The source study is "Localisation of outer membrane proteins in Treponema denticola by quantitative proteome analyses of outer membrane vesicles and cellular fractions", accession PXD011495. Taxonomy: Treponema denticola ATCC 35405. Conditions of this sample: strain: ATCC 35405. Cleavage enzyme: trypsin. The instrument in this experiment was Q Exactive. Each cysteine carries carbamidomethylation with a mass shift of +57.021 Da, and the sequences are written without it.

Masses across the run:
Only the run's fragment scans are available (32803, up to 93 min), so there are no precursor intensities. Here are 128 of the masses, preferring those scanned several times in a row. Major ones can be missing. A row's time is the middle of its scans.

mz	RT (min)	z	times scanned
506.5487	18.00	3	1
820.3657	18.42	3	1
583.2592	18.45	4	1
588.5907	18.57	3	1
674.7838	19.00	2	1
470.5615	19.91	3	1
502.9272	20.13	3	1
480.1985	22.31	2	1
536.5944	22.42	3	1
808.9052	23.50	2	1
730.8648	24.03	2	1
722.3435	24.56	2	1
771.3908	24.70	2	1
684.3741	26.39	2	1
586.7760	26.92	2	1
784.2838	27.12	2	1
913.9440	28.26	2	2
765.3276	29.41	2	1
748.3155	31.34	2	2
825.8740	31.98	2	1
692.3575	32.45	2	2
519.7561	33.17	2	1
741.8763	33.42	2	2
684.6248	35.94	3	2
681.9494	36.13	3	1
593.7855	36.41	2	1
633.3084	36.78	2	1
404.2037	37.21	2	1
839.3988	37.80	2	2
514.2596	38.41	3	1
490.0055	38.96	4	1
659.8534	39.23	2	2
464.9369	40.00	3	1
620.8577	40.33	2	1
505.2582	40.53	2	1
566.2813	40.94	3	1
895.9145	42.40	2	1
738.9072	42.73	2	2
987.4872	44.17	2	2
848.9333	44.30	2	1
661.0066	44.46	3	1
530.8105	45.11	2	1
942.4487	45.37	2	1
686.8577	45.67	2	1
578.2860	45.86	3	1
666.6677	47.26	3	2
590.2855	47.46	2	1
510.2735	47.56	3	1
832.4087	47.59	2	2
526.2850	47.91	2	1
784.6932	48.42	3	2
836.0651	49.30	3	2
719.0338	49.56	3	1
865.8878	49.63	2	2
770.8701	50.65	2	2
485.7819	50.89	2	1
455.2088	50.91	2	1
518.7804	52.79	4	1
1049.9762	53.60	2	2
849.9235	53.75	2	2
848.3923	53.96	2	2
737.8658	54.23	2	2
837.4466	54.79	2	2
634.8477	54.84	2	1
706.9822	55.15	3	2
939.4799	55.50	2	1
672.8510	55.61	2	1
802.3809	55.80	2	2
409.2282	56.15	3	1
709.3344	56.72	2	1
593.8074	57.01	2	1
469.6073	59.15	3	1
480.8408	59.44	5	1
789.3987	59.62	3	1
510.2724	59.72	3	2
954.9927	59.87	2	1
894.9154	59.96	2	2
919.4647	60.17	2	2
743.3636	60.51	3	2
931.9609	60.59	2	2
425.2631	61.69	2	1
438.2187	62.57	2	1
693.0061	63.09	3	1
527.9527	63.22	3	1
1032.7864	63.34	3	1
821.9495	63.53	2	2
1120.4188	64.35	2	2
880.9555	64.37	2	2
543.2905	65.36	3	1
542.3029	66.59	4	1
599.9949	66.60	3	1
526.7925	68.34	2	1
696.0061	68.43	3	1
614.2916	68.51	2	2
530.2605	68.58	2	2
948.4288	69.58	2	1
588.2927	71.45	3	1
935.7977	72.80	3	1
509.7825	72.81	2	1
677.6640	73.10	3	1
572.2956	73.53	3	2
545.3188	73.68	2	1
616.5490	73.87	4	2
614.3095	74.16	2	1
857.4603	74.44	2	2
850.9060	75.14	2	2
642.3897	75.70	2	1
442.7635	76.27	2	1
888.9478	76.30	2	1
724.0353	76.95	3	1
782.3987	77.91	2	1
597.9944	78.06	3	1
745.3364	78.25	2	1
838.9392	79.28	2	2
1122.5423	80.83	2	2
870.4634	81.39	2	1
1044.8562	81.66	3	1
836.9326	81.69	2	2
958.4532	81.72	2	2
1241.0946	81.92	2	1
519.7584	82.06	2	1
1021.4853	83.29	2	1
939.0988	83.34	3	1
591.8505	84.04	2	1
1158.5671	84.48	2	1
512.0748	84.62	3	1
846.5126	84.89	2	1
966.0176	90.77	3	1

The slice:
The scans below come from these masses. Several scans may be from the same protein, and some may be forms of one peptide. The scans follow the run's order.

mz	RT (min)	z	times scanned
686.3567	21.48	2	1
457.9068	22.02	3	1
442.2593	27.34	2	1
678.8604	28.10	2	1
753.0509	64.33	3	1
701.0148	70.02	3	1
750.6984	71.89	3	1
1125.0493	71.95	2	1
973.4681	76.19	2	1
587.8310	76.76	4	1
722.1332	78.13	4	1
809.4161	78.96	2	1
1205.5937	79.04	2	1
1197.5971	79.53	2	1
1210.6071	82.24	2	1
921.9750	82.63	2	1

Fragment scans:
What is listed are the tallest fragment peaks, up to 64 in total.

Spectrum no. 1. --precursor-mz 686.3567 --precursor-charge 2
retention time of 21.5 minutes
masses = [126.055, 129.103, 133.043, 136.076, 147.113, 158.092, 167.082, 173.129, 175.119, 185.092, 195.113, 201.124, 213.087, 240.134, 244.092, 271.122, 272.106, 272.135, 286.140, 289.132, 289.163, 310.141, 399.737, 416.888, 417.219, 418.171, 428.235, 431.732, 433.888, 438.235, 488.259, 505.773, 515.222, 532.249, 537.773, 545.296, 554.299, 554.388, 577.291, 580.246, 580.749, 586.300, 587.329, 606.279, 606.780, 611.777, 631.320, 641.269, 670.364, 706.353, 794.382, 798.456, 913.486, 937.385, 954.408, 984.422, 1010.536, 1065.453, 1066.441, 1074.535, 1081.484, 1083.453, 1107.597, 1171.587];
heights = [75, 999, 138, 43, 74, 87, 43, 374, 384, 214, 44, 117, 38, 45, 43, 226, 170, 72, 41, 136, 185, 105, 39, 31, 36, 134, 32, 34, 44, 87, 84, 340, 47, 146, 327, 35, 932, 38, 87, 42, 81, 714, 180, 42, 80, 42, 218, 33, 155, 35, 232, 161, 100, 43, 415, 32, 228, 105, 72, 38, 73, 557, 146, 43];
Potential peptides:
1) TVPPDKM(+15.99)VANQR, 0.98
Explained peaks: y1-NH3 at 158.092; a2 at 173.129; y1 at 175.119; b2 at 201.124; PPD internal at 310.141; y3 at 417.219; y7^2 at 431.732; PPDK internal at 438.235; y4 at 488.259; y9-CH4SO^2 at 505.773; y9^2 at 537.773; y10-CH4SO^2 at 554.299; y10-H2O^2 at 577.291; y10^2 at 586.300; y5 at 587.329; y6-CH4SO at 670.364; y7-CH4SO at 798.456; y8-CH4SO at 913.486; y9-CH4SO at 1010.536; y9 at 1074.535; y10-CH4SO at 1107.597; y10 at 1171.587

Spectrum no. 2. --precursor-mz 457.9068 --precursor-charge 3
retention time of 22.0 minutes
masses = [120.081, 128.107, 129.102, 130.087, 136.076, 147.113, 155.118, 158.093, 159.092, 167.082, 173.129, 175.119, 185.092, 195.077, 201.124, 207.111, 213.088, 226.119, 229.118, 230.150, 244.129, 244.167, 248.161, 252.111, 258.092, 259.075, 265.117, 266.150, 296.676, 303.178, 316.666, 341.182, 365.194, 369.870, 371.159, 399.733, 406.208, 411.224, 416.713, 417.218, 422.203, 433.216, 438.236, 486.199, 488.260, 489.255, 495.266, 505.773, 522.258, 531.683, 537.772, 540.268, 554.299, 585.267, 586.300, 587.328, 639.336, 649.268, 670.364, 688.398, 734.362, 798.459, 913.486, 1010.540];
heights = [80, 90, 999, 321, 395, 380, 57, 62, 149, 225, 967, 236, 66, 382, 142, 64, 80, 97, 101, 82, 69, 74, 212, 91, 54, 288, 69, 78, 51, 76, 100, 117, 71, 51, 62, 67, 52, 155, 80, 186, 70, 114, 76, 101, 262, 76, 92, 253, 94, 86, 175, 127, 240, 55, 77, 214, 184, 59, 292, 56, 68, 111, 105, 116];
The same neutral mass as scan 1, at another charge. The peaks in common include that scan's b2, y1, y3, y4, y5, y9^2 and y10^2.
Potential peptides:
1) TVPPDKM(+15.99)VANQR, 0.99
Explained peaks: y1-NH3 at 158.093; a2 at 173.129; y1 at 175.119; b2 at 201.124; y2 at 303.178; PDK internal at 341.182; y3 at 417.218; PPDK internal at 438.236; y4 at 488.260; y9-CH4SO^2 at 505.773; y9^2 at 537.772; y10-CH4SO^2 at 554.299; PPDKM(+15.99) internal at 585.267; y10^2 at 586.300; y5 at 587.328; y6-CH4SO at 670.364; y6 at 734.362; y7-CH4SO at 798.459; y8-CH4SO at 913.486; y9-CH4SO at 1010.540

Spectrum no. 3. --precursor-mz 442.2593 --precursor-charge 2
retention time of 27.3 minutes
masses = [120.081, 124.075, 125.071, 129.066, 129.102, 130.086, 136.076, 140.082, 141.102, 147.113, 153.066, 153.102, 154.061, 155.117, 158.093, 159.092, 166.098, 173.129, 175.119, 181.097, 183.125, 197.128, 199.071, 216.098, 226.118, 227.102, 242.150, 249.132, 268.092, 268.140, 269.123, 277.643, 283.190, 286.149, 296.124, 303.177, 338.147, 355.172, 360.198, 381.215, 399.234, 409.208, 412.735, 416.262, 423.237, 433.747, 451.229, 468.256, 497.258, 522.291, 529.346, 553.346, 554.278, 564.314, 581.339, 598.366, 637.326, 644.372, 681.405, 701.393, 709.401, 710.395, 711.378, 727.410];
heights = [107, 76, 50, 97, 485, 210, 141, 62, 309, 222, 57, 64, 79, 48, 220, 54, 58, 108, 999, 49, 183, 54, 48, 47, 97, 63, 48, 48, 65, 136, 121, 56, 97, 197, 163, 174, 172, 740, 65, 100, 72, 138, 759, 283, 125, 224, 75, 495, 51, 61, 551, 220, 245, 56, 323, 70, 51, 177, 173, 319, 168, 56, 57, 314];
Potential peptides:
1) (+26.02)-RGDIIQR, 0.90
Explained peaks: y1-NH3 at 158.093; y1 at 175.119; b1 at 183.125; b4-NH3^2 at 226.118; IQ internal at 242.150; y2-NH3 at 286.149; y2 at 303.177; b3-NH3 at 338.147; b3 at 355.172; y3-NH3 at 399.234; y3 at 416.262; prec-NH3^2 at 433.747; b4-NH3 at 451.229; b4 at 468.256; y4 at 529.346; a5 at 553.346; b5-NH3 at 564.314; b5 at 581.339; y5 at 644.372; a6 at 681.405; y6 at 701.393; b6 at 709.401

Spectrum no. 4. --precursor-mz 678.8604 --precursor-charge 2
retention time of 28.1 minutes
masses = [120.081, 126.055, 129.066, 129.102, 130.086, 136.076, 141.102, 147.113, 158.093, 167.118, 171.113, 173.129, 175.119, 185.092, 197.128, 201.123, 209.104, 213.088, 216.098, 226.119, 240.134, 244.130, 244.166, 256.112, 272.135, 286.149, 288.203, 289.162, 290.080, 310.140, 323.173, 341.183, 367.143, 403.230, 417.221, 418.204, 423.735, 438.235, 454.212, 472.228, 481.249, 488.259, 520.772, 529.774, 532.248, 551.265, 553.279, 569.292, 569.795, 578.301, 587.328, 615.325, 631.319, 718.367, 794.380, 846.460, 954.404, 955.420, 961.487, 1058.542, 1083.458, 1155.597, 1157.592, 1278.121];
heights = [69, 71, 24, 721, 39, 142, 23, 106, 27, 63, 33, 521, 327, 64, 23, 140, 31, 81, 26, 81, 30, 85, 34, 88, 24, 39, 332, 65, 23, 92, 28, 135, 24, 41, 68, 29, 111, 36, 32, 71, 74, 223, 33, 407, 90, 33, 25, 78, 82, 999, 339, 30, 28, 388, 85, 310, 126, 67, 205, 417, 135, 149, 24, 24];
Potential peptides:
1) TVPPDKMVANQR isolated at M+1, 0.99
Explained peaks: y1-NH3 at 158.093; VA internal at 171.113; a2 at 173.129; y1 at 175.119; PD-CO internal at 185.092; VP internal at 197.128; b2 at 201.123; PD internal at 213.088; DK internal at 244.130; y2-NH3 at 286.149; PPD internal at 310.140; PDK internal at 341.183; y3 at 417.221; y7^2 at 423.735; PPDK internal at 438.235; y8^2 at 481.249; y4 at 488.259; y9-H2O^2 at 520.772; y9^2 at 529.774; y10-H2O^2 at 569.292; y10-NH3^2 at 569.795; y10^2 at 578.301; y5 at 587.328; y6 at 718.367; y7 at 846.460; y8 at 961.487; y9 at 1058.542; y10 at 1155.597

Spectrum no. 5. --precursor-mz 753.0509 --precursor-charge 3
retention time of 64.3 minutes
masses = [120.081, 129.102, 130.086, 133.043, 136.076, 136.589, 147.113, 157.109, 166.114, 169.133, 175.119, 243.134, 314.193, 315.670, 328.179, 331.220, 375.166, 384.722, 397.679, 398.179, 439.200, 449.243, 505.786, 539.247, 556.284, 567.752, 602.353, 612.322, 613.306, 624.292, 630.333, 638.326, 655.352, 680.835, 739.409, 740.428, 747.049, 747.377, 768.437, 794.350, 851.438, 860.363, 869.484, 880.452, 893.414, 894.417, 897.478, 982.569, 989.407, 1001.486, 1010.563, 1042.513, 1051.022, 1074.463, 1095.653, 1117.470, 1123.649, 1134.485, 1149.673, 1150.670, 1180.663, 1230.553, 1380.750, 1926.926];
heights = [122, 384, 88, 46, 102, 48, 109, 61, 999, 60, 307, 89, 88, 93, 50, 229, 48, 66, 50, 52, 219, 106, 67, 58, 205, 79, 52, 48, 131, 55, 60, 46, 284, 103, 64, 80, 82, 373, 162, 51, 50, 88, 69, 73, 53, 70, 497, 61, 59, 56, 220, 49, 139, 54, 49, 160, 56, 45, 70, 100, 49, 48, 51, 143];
Potential peptides:
1) RVGNEVIELLGAESCPSDRR, 0.99
Explained peaks: b2-NH3^2 at 120.081; imm. C(cam) at 133.043; y1-H2O at 157.109; y2^2 at 166.114; y1 at 175.119; IE internal at 243.134; y2-NH3 at 314.193; y5^2 at 315.670; b6^2 at 328.179; y2 at 331.220; b7^2 at 384.722; y7^2 at 439.200; b8^2 at 449.243; b9^2 at 505.786; b5 at 556.284; y10^2 at 567.752; y5-H2O at 612.322; y5-NH3 at 613.306; y11^2 at 624.292; y5 at 630.333; b6-NH3 at 638.326; b6 at 655.352; y12^2 at 680.835; prec-H2O^3 at 747.049; prec-NH3^3 at 747.377; b7 at 768.437; y15^2 at 851.438; y7-NH3 at 860.363; a8 at 869.484; b8-NH3 at 880.452; b8 at 897.478; a9 at 982.569; y8-NH3 at 989.407; y18^2 at 1001.486; b9 at 1010.563; y19-NH3^2 at 1042.513; y19^2 at 1051.022; a10 at 1095.653; y10-NH3 at 1117.470; b10 at 1123.649; b11 at 1180.663; y11-NH3 at 1230.553; b13 at 1380.750; b18 at 1926.926

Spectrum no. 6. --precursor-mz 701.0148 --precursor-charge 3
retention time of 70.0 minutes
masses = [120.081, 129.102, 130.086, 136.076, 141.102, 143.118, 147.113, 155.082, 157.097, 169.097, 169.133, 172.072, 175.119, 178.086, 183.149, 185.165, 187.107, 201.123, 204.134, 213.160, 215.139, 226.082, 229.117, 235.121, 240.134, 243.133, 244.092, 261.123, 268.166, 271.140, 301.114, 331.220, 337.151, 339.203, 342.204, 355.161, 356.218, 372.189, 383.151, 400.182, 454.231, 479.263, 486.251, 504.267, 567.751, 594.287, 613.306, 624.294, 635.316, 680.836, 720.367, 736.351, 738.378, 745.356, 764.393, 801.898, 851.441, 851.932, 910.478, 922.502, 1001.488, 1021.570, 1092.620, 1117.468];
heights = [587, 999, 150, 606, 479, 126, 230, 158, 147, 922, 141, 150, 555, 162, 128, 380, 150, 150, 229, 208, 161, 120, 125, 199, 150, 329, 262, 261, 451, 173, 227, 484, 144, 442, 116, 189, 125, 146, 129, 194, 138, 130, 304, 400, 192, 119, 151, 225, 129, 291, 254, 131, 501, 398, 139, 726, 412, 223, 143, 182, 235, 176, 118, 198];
Against scan 5, the neutral mass is about 156.11 Da lighter. Shared peaks include that scan's y1, y2, y10^2, y11^2, y12^2, y15^2 and y18^2. Shifted by that mass: scan 5's b5 to 400.182 (b4 here).
Potential peptides:
1) VGNEVIELLGAESCPSDRR, 0.99
Explained peaks: a2 at 129.102; b2 at 157.097; y1 at 175.119; b3 at 271.140; GNE internal at 301.114; y2 at 331.220; EVI internal at 342.204; IEL internal at 356.218; a4 at 372.189; b4 at 400.182; y10^2 at 567.751; y5-NH3 at 613.306; y11^2 at 624.294; y12^2 at 680.836; y13-H2O^2 at 736.351; y13^2 at 745.356; y14^2 at 801.898; y15^2 at 851.441; y18^2 at 1001.488; y10-NH3 at 1117.468

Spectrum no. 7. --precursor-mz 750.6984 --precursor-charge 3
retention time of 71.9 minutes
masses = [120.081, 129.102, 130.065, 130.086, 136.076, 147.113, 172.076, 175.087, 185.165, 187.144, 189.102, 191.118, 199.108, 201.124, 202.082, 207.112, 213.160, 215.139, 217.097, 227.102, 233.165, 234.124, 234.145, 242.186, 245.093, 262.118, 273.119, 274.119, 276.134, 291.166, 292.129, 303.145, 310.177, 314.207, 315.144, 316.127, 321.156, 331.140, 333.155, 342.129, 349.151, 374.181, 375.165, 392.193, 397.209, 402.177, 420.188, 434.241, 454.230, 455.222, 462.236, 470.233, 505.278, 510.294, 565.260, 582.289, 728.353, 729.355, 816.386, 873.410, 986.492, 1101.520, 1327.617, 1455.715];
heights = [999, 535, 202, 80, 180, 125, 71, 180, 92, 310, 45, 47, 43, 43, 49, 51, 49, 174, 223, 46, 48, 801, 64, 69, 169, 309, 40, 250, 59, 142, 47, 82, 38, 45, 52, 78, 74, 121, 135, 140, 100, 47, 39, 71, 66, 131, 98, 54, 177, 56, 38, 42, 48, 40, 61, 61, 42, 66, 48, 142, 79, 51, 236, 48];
Potential peptides:
1) NFAGGSFIKPEDIGSFQYGSK isolated at M+1, 0.99
Explained peaks: imm. F at 120.081; y1-H2O at 129.102; y1-NH3 at 130.086; imm. Y at 136.076; y1 at 147.113; PE-CO internal at 199.108; GGS internal at 202.082; PE internal at 227.102; a2 at 234.124; y2 at 234.145; IK internal at 242.186; b2-NH3 at 245.093; b2 at 262.118; AGGS internal at 273.119; FQ internal at 276.134; y3 at 291.166; QY internal at 292.129; b3-H2O at 315.144; b3-NH3 at 316.127; b3 at 333.155; PED internal at 342.129; QYG internal at 349.151; GSFQ internal at 420.188; y4 at 454.230; y5-NH3 at 565.260; y5 at 582.289; y13^2 at 728.353; y6 at 729.355; y7 at 816.386; y8 at 873.410; y9 at 986.492; y10 at 1101.520; y12 at 1327.617; y13 at 1455.715

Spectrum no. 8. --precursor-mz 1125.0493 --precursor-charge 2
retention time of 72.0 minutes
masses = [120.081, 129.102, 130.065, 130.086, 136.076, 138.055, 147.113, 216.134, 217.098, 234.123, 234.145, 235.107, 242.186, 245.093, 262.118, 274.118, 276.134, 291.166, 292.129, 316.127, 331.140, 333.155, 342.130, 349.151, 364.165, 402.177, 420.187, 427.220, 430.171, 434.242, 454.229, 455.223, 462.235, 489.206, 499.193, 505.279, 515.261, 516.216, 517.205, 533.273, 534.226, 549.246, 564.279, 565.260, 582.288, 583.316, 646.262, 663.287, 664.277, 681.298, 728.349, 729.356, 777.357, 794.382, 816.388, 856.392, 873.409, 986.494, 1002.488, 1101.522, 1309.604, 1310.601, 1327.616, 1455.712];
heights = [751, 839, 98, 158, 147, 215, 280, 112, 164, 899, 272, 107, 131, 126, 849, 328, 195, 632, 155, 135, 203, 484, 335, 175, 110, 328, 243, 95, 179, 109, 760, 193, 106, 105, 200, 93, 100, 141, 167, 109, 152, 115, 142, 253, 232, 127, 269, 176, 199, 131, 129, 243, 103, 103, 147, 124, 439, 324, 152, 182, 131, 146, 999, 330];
Potential peptides:
1) NFAGGSFIKPEDIGSFQYGSK, 0.99
Explained peaks: imm. F at 120.081; y1-H2O at 129.102; y1-NH3 at 130.086; imm. Y at 136.076; y1 at 147.113; y2-H2O at 216.134; SF-H2O internal at 217.098; a2 at 234.123; y2 at 234.145; SF internal at 235.107; IK internal at 242.186; b2-NH3 at 245.093; b2 at 262.118; FQ internal at 276.134; y3 at 291.166; QY internal at 292.129; b3-NH3 at 316.127; b3 at 333.155; PED internal at 342.130; QYG internal at 349.151; GSFQ internal at 420.187; b5-NH3 at 430.171; y4 at 454.229; b6-H2O at 516.216; b6-NH3 at 517.205; b6 at 534.226; y5-H2O at 564.279; y5-NH3 at 565.260; y5 at 582.288; b7-H2O at 663.287; b7-NH3 at 664.277; b7 at 681.298; y6 at 729.356; b8-NH3 at 777.357; b8 at 794.382; y7 at 816.388; y8 at 873.409; y9 at 986.494; y10 at 1101.522; y12-H2O at 1309.604; y12-NH3 at 1310.601; y12 at 1327.616; y13 at 1455.712

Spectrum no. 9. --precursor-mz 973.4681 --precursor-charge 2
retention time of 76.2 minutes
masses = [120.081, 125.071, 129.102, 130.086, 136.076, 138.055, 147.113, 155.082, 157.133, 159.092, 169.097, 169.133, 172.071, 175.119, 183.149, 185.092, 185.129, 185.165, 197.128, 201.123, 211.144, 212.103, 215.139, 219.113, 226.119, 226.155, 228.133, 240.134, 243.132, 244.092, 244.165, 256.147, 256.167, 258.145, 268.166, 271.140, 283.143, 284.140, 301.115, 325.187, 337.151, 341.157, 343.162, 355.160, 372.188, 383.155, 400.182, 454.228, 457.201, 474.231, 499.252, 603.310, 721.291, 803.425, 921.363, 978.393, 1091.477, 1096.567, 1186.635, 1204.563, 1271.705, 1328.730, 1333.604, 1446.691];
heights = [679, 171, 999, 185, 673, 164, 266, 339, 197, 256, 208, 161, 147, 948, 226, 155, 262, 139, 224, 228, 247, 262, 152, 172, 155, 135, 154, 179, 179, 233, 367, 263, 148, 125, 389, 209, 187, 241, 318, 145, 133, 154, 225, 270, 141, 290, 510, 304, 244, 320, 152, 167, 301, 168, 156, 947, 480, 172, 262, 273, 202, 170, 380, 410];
Potential peptides:
1) VGNEVIELLGAESCPSDR isolated at M+1, 0.99
Explained peaks: a2 at 129.102; y1 at 175.119; b3 at 271.140; GNE internal at 301.115; NEV internal at 343.162; a4 at 372.188; b4-NH3 at 383.155; b4 at 400.182; y4-NH3 at 457.201; y4 at 474.231; b5 at 499.252; y6 at 721.291; y9 at 978.393; y10 at 1091.477; y11 at 1204.563; y12 at 1333.604; y13 at 1446.691

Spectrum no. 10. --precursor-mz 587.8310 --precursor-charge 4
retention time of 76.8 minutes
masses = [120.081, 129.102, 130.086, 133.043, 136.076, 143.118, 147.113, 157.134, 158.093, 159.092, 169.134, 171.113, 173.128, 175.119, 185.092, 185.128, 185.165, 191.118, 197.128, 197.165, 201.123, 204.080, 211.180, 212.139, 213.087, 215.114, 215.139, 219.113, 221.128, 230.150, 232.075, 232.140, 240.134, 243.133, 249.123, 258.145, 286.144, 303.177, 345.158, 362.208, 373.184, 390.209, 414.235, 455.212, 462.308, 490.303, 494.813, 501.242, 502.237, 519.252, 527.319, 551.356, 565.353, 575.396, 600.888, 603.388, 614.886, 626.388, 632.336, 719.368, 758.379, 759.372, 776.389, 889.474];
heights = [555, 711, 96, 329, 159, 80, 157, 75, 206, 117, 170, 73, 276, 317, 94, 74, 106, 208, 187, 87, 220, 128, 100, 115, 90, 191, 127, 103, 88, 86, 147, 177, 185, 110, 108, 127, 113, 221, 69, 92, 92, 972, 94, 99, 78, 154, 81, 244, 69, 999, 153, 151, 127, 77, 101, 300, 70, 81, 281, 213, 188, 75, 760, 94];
Potential peptides:
1) KTFIIKDGILVCALGSLESAGR, 0.99
Explained peaks: imm. F at 120.081; imm. C(cam) at 133.043; GI-CO internal at 143.118; AL-CO internal at 157.134; y1-NH3 at 158.093; GI internal at 171.113; SL-CO internal at 173.128; y1 at 175.119; AL internal at 185.128; SL internal at 201.123; CA-CO internal at 204.080; b2-H2O at 212.139; y2-NH3 at 215.114; LE-CO internal at 215.139; TF-CO internal at 221.128; b2 at 230.150; CA internal at 232.075; y2 at 232.140; LGS-H2O internal at 240.134; LE internal at 243.133; TF internal at 249.123; LGS internal at 258.145; y3 at 303.177; CAL internal at 345.158; TFI internal at 362.208; y4-NH3 at 373.184; y4 at 390.209; IKDG internal at 414.235; a4 at 462.308; b4 at 490.303; y5-H2O at 501.242; y5 at 519.252; b10^2 at 565.353; b5 at 603.388; b11^2 at 614.886; y6 at 632.336; y7 at 719.368; y8-H2O at 758.379; y8 at 776.389; y9 at 889.474

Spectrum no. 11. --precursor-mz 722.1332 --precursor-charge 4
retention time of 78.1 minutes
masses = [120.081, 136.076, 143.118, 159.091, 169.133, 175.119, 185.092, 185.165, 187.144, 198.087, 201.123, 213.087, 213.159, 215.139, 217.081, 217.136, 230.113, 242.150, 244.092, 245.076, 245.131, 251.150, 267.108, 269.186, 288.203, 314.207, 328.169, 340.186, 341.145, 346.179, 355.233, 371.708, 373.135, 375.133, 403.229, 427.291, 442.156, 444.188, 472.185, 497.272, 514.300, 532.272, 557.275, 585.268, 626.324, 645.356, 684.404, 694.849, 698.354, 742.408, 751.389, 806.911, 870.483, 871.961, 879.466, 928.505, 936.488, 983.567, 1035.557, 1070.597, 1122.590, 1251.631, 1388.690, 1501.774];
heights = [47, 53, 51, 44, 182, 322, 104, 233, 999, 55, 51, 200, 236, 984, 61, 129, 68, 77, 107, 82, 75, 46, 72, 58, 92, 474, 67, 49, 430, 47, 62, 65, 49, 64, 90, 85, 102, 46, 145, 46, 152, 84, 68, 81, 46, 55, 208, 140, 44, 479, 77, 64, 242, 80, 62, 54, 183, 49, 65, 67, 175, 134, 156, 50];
Potential peptides:
1) TLVLMPDQMLLQIHESVGHPLEIDR isolated at M+1, 0.99
Explained peaks: y1 at 175.119; PD-CO internal at 185.092; LV-CO internal at 185.165; a2 at 187.144; PD internal at 213.087; LV internal at 213.159; b2 at 215.139; ES internal at 217.081; LM-CO internal at 217.136; LQ internal at 242.150; DQ internal at 244.092; LM internal at 245.131; IH internal at 251.150; HE internal at 267.108; b3 at 314.207; PLE internal at 340.186; PDQ internal at 341.145; LLQ internal at 355.233; y6^2 at 371.708; DQM internal at 375.133; y3 at 403.229; b4 at 427.291; MPDQ internal at 472.185; y4 at 532.272; PDQML internal at 585.268; y11^2 at 626.324; y5 at 645.356; y12^2 at 694.849; PDQMLL internal at 698.354; y6 at 742.408; y13^2 at 751.389; y14-NH3^2 at 806.911; y15^2 at 871.961; y7 at 879.466; y16^2 at 928.505; y8 at 936.488; y9 at 1035.557; y10 at 1122.590; y11 at 1251.631; y12 at 1388.690; y13 at 1501.774

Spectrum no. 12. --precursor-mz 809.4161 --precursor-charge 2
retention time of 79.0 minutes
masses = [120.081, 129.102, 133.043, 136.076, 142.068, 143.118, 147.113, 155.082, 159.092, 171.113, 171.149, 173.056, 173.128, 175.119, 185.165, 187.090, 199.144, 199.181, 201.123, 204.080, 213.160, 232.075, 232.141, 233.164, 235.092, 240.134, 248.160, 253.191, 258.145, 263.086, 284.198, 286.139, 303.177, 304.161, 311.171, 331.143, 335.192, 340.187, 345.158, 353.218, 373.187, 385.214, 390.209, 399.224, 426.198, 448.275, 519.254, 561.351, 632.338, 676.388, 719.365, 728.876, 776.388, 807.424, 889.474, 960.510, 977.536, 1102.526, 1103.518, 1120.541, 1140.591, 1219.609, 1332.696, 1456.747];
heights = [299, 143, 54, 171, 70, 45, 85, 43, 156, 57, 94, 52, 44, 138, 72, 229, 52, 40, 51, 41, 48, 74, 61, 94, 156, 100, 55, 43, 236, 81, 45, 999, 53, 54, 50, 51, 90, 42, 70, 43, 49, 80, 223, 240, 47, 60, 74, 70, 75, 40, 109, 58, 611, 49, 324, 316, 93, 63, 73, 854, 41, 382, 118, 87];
Relative to scan 10, this peptide measures about 730.48 Da lighter. Recurring here: scan 10's y2, y3, y4, y5, y6, y7, y8 and y9.
Potential peptides:
1) DGILVCALGSLESAGR, 0.99
Explained peaks: imm. C(cam) at 133.043; GI-CO internal at 143.118; GI internal at 171.113; b2 at 173.056; SL-CO internal at 173.128; y1 at 175.119; LV-CO internal at 185.165; SL internal at 201.123; CA-CO internal at 204.080; LV internal at 213.160; CA internal at 232.075; y2 at 232.141; a3 at 258.145; GIL internal at 284.198; b3 at 286.139; y3 at 303.177; VCA internal at 331.143; CAL internal at 345.158; y4-NH3 at 373.187; y4 at 390.209; b4 at 399.224; y5 at 519.254; y6 at 632.338; y7 at 719.365; y8 at 776.388; y9 at 889.474; y10 at 960.510; y11-H2O at 1102.526; y11-NH3 at 1103.518; y11 at 1120.541; y12 at 1219.609; y13 at 1332.696
Further peaks fit a co-eluting peptide: MMTDYGLMDLLSTK (2+), giving y1 at 147.113; y2 at 248.160; y3 at 335.192; y4 at 448.275; y6 at 676.388; y7 at 807.424; y9 at 977.536; y10 at 1140.591

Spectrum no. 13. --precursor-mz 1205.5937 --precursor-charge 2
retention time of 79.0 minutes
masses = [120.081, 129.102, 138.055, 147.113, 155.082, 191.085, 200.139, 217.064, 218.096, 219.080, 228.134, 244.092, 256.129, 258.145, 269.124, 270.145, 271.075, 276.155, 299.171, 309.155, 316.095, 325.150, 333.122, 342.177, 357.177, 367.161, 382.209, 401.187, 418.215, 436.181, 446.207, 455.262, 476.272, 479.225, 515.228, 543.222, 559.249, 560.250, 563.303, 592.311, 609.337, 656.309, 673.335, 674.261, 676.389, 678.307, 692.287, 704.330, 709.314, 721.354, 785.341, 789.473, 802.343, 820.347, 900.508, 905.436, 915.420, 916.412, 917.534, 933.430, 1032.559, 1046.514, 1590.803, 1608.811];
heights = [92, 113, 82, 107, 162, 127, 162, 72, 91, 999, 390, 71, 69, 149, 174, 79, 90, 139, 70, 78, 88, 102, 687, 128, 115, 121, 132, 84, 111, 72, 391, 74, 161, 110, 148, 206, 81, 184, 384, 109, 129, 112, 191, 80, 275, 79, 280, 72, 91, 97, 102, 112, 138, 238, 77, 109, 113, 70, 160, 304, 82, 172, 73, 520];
Potential peptides:
1) M(+15.99)ANLNLEPGTSSFDQIISSIEK, 0.99
Explained peaks: imm. F at 120.081; y1-H2O at 129.102; y1 at 147.113; b2-CH4SO at 155.082; a2 at 191.085; NL-CO internal at 200.139; b2 at 219.080; NL internal at 228.134; DQ internal at 244.092; PGT internal at 256.129; y2-H2O at 258.145; b3-CH4SO at 269.124; y2 at 276.155; ANL internal at 299.171; b3-NH3 at 316.095; b3 at 333.122; NLN internal at 342.177; NLE internal at 357.177; b4-CH4SO at 382.209; a4 at 418.215; b4 at 446.207; NLNL internal at 455.262; y4 at 476.272; b5-NH3 at 543.222; b5 at 560.250; y5 at 563.303; b6-CH4SO at 609.337; b6-NH3 at 656.309; b6 at 673.335; y6 at 676.389; y7 at 789.473; y8-NH3 at 900.508; y8 at 917.534; y9 at 1032.559; y15-H2O at 1590.803; y15 at 1608.811

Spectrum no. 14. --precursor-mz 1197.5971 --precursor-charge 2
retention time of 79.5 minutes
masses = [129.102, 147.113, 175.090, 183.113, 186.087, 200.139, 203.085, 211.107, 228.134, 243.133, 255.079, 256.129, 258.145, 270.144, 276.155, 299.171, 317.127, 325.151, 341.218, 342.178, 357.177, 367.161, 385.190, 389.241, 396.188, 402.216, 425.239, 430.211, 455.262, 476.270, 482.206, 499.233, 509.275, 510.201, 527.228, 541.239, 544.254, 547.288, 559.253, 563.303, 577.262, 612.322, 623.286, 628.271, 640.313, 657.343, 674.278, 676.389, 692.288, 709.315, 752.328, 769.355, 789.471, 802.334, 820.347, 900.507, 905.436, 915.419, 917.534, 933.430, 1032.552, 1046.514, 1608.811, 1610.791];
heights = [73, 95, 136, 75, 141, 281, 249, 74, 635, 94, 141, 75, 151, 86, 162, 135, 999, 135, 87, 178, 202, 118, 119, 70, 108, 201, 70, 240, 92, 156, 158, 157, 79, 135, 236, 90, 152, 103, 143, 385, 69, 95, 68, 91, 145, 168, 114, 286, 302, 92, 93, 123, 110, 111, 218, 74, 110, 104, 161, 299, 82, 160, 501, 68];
Against scan 13, the neutral mass is about 15.99 Da lighter. Shared peaks include scan 13's y2, y4, y5, y6, y7, y8, y9 and y15. Moved by the same mass: that scan's b2 to 203.085, b3 to 317.127, b4 to 430.211, b5 to 544.254, b6 to 657.343.
Potential peptides:
1) MANLNLEPGTSSFDQIISSIEK, 0.99
Explained peaks: y1-H2O at 129.102; y1 at 147.113; a2 at 175.090; AN internal at 186.087; NL-CO internal at 200.139; b2 at 203.085; NL internal at 228.134; LE internal at 243.133; PGT internal at 256.129; y2-H2O at 258.145; y2 at 276.155; ANL internal at 299.171; b3 at 317.127; LNL internal at 341.218; NLN internal at 342.178; NLE internal at 357.177; y3 at 389.241; a4 at 402.216; b4 at 430.211; NLNL internal at 455.262; y4 at 476.270; b5-NH3 at 527.228; b5 at 544.254; y5 at 563.303; PGTSSF internal at 577.262; b6-NH3 at 640.313; b6 at 657.343; y6 at 676.389; b7-NH3 at 769.355; y7 at 789.471; y8-NH3 at 900.507; y8 at 917.534; y9 at 1032.552; y15 at 1608.811

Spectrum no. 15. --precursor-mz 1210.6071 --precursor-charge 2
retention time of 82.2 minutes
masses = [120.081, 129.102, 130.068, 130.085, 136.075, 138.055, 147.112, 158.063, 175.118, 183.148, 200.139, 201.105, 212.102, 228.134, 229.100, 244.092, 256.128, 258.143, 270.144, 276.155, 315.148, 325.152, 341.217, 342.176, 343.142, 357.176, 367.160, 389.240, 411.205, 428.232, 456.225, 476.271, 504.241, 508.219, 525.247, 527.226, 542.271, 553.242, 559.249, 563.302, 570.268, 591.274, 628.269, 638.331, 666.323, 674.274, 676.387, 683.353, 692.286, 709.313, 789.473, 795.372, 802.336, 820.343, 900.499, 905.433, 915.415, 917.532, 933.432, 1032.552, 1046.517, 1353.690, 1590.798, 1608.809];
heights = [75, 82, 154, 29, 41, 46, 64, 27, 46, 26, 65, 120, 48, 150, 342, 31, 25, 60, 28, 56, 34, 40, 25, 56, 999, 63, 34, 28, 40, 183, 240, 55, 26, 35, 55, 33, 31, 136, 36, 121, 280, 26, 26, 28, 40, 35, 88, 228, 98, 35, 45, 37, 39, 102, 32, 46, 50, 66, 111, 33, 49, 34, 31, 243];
Relative to scan 14, this peptide measures about 26.02 Da heavier. Recurring here: scan 14's y3, y4, y5, y6, y7, y8, y9 and y15. Shifted by that mass: that scan's b2 to 229.100, b3 to 343.142, b4 to 456.225, b5 to 570.268, b6 to 683.353.
Potential peptides:
1) (+26.02)-MANLNLEPGTSSFDQIISSIEK, 0.90
Explained peaks: imm. F at 120.081; y1-H2O at 129.102; a1 at 130.068; y1-NH3 at 130.085; y1 at 147.112; b1 at 158.063; NL-CO internal at 200.139; a2 at 201.105; NL internal at 228.134; b2 at 229.100; DQ internal at 244.092; PGT internal at 256.128; y2-H2O at 258.143; y2 at 276.155; a3 at 315.148; LNL internal at 341.217; NLN internal at 342.176; b3 at 343.142; NLE internal at 357.176; y3 at 389.240; a4 at 428.232; b4 at 456.225; y4 at 476.271; FDQI internal at 504.241; a5 at 542.271; b5-NH3 at 553.242; y5 at 563.302; b5 at 570.268; b6-NH3 at 666.323; y6 at 676.387; b6 at 683.353; y7 at 789.473; b7-NH3 at 795.372; y8-NH3 at 900.499; y8 at 917.532; y9 at 1032.552; y12 at 1353.690; y15-H2O at 1590.798; y15 at 1608.809

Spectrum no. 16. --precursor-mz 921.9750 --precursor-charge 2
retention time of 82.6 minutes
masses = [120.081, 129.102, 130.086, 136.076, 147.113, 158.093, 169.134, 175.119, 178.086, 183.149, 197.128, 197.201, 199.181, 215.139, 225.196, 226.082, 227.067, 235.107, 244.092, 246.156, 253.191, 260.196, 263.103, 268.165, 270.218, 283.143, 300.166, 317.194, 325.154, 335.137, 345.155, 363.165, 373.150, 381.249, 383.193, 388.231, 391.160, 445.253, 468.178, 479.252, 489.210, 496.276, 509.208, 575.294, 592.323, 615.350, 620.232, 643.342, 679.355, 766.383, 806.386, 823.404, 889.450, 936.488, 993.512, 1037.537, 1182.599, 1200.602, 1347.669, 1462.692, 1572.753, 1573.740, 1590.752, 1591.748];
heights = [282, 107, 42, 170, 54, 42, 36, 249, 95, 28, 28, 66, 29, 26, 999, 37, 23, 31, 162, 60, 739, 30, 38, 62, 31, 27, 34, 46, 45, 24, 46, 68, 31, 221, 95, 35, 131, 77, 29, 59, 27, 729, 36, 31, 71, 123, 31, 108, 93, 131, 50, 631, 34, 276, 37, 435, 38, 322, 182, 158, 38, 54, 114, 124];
Potential peptides:
1) (+26.02)-ILQDFYTIGSSFGAAAR, 0.80
Explained peaks: imm. F at 120.081; imm. Y at 136.076; y1-NH3 at 158.093; y1 at 175.119; TI-H2O internal at 197.128; TI internal at 215.139; a2 at 225.196; SF internal at 235.107; QD internal at 244.092; y2 at 246.156; b2 at 253.191; DF internal at 263.103; y3-NH3 at 300.166; y3 at 317.194; SFGA internal at 363.165; b3 at 381.249; y4 at 388.231; QDF internal at 391.160; y5 at 445.253; b4-NH3 at 479.252; b4 at 496.276; y6-NH3 at 575.294; y6 at 592.323; a5 at 615.350; b5 at 643.342; y7 at 679.355; y8 at 766.383; y9-NH3 at 806.386; y9 at 823.404; b7-H2O at 889.450; y10 at 936.488; y11 at 1037.537; y12-H2O at 1182.599; y12 at 1200.602; y13 at 1347.669; y14 at 1462.692; y15-H2O at 1572.753; y15-NH3 at 1573.740; y15 at 1590.752; y15 M+1 at 1591.748

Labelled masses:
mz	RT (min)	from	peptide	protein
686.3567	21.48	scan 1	TVPPDKM(+15.99)VANQR	TldD/PmbA family protein (Q73JL2)
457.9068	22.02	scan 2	TVPPDKM(+15.99)VANQR	TldD/PmbA family protein (Q73JL2)
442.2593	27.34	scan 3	(+26.02)-RGDIIQR	TldD/PmbA family protein (Q73JL2)
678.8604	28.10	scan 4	TVPPDKMVANQR isolated at M+1	TldD/PmbA family protein (Q73JL2)
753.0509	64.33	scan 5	RVGNEVIELLGAESCPSDRR	TldD/PmbA family protein (Q73JL2)
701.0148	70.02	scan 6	VGNEVIELLGAESCPSDRR	TldD/PmbA family protein (Q73JL2)
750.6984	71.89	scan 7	NFAGGSFIKPEDIGSFQYGSK isolated at M+1	TldD/PmbA family protein (Q73JL2)
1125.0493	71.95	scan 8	NFAGGSFIKPEDIGSFQYGSK	TldD/PmbA family protein (Q73JL2)
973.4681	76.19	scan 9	VGNEVIELLGAESCPSDR isolated at M+1	TldD/PmbA family protein (Q73JL2)
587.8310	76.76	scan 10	KTFIIKDGILVCALGSLESAGR	TldD/PmbA family protein (Q73JL2)
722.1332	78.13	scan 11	TLVLMPDQMLLQIHESVGHPLEIDR isolated at M+1	TldD/PmbA family protein (Q73JL2)
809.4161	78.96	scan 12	DGILVCALGSLESAGR	TldD/PmbA family protein (Q73JL2)
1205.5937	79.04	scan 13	M(+15.99)ANLNLEPGTSSFDQIISSIEK	TldD/PmbA family protein (Q73JL2)
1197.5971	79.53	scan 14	MANLNLEPGTSSFDQIISSIEK	TldD/PmbA family protein (Q73JL2)
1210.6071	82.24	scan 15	(+26.02)-MANLNLEPGTSSFDQIISSIEK	TldD/PmbA family protein (Q73JL2)
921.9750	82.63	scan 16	(+26.02)-ILQDFYTIGSSFGAAAR (uncertain)	TldD/PmbA family protein (Q73JL2), if the peptide is right

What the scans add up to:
- Scans 1, 2, 3, 4, 5, 6, 7, 8, 9, 10, 11, 12, 13, 14 and 15: 10 peptides of TldD/PmbA family protein (TDE_2406, Q73JL2). These scans cover residues 182-188, 217-261, 268-288, 316-337, 343-354 and 366-387 of its 488 residues. Scan 16 may belong here too.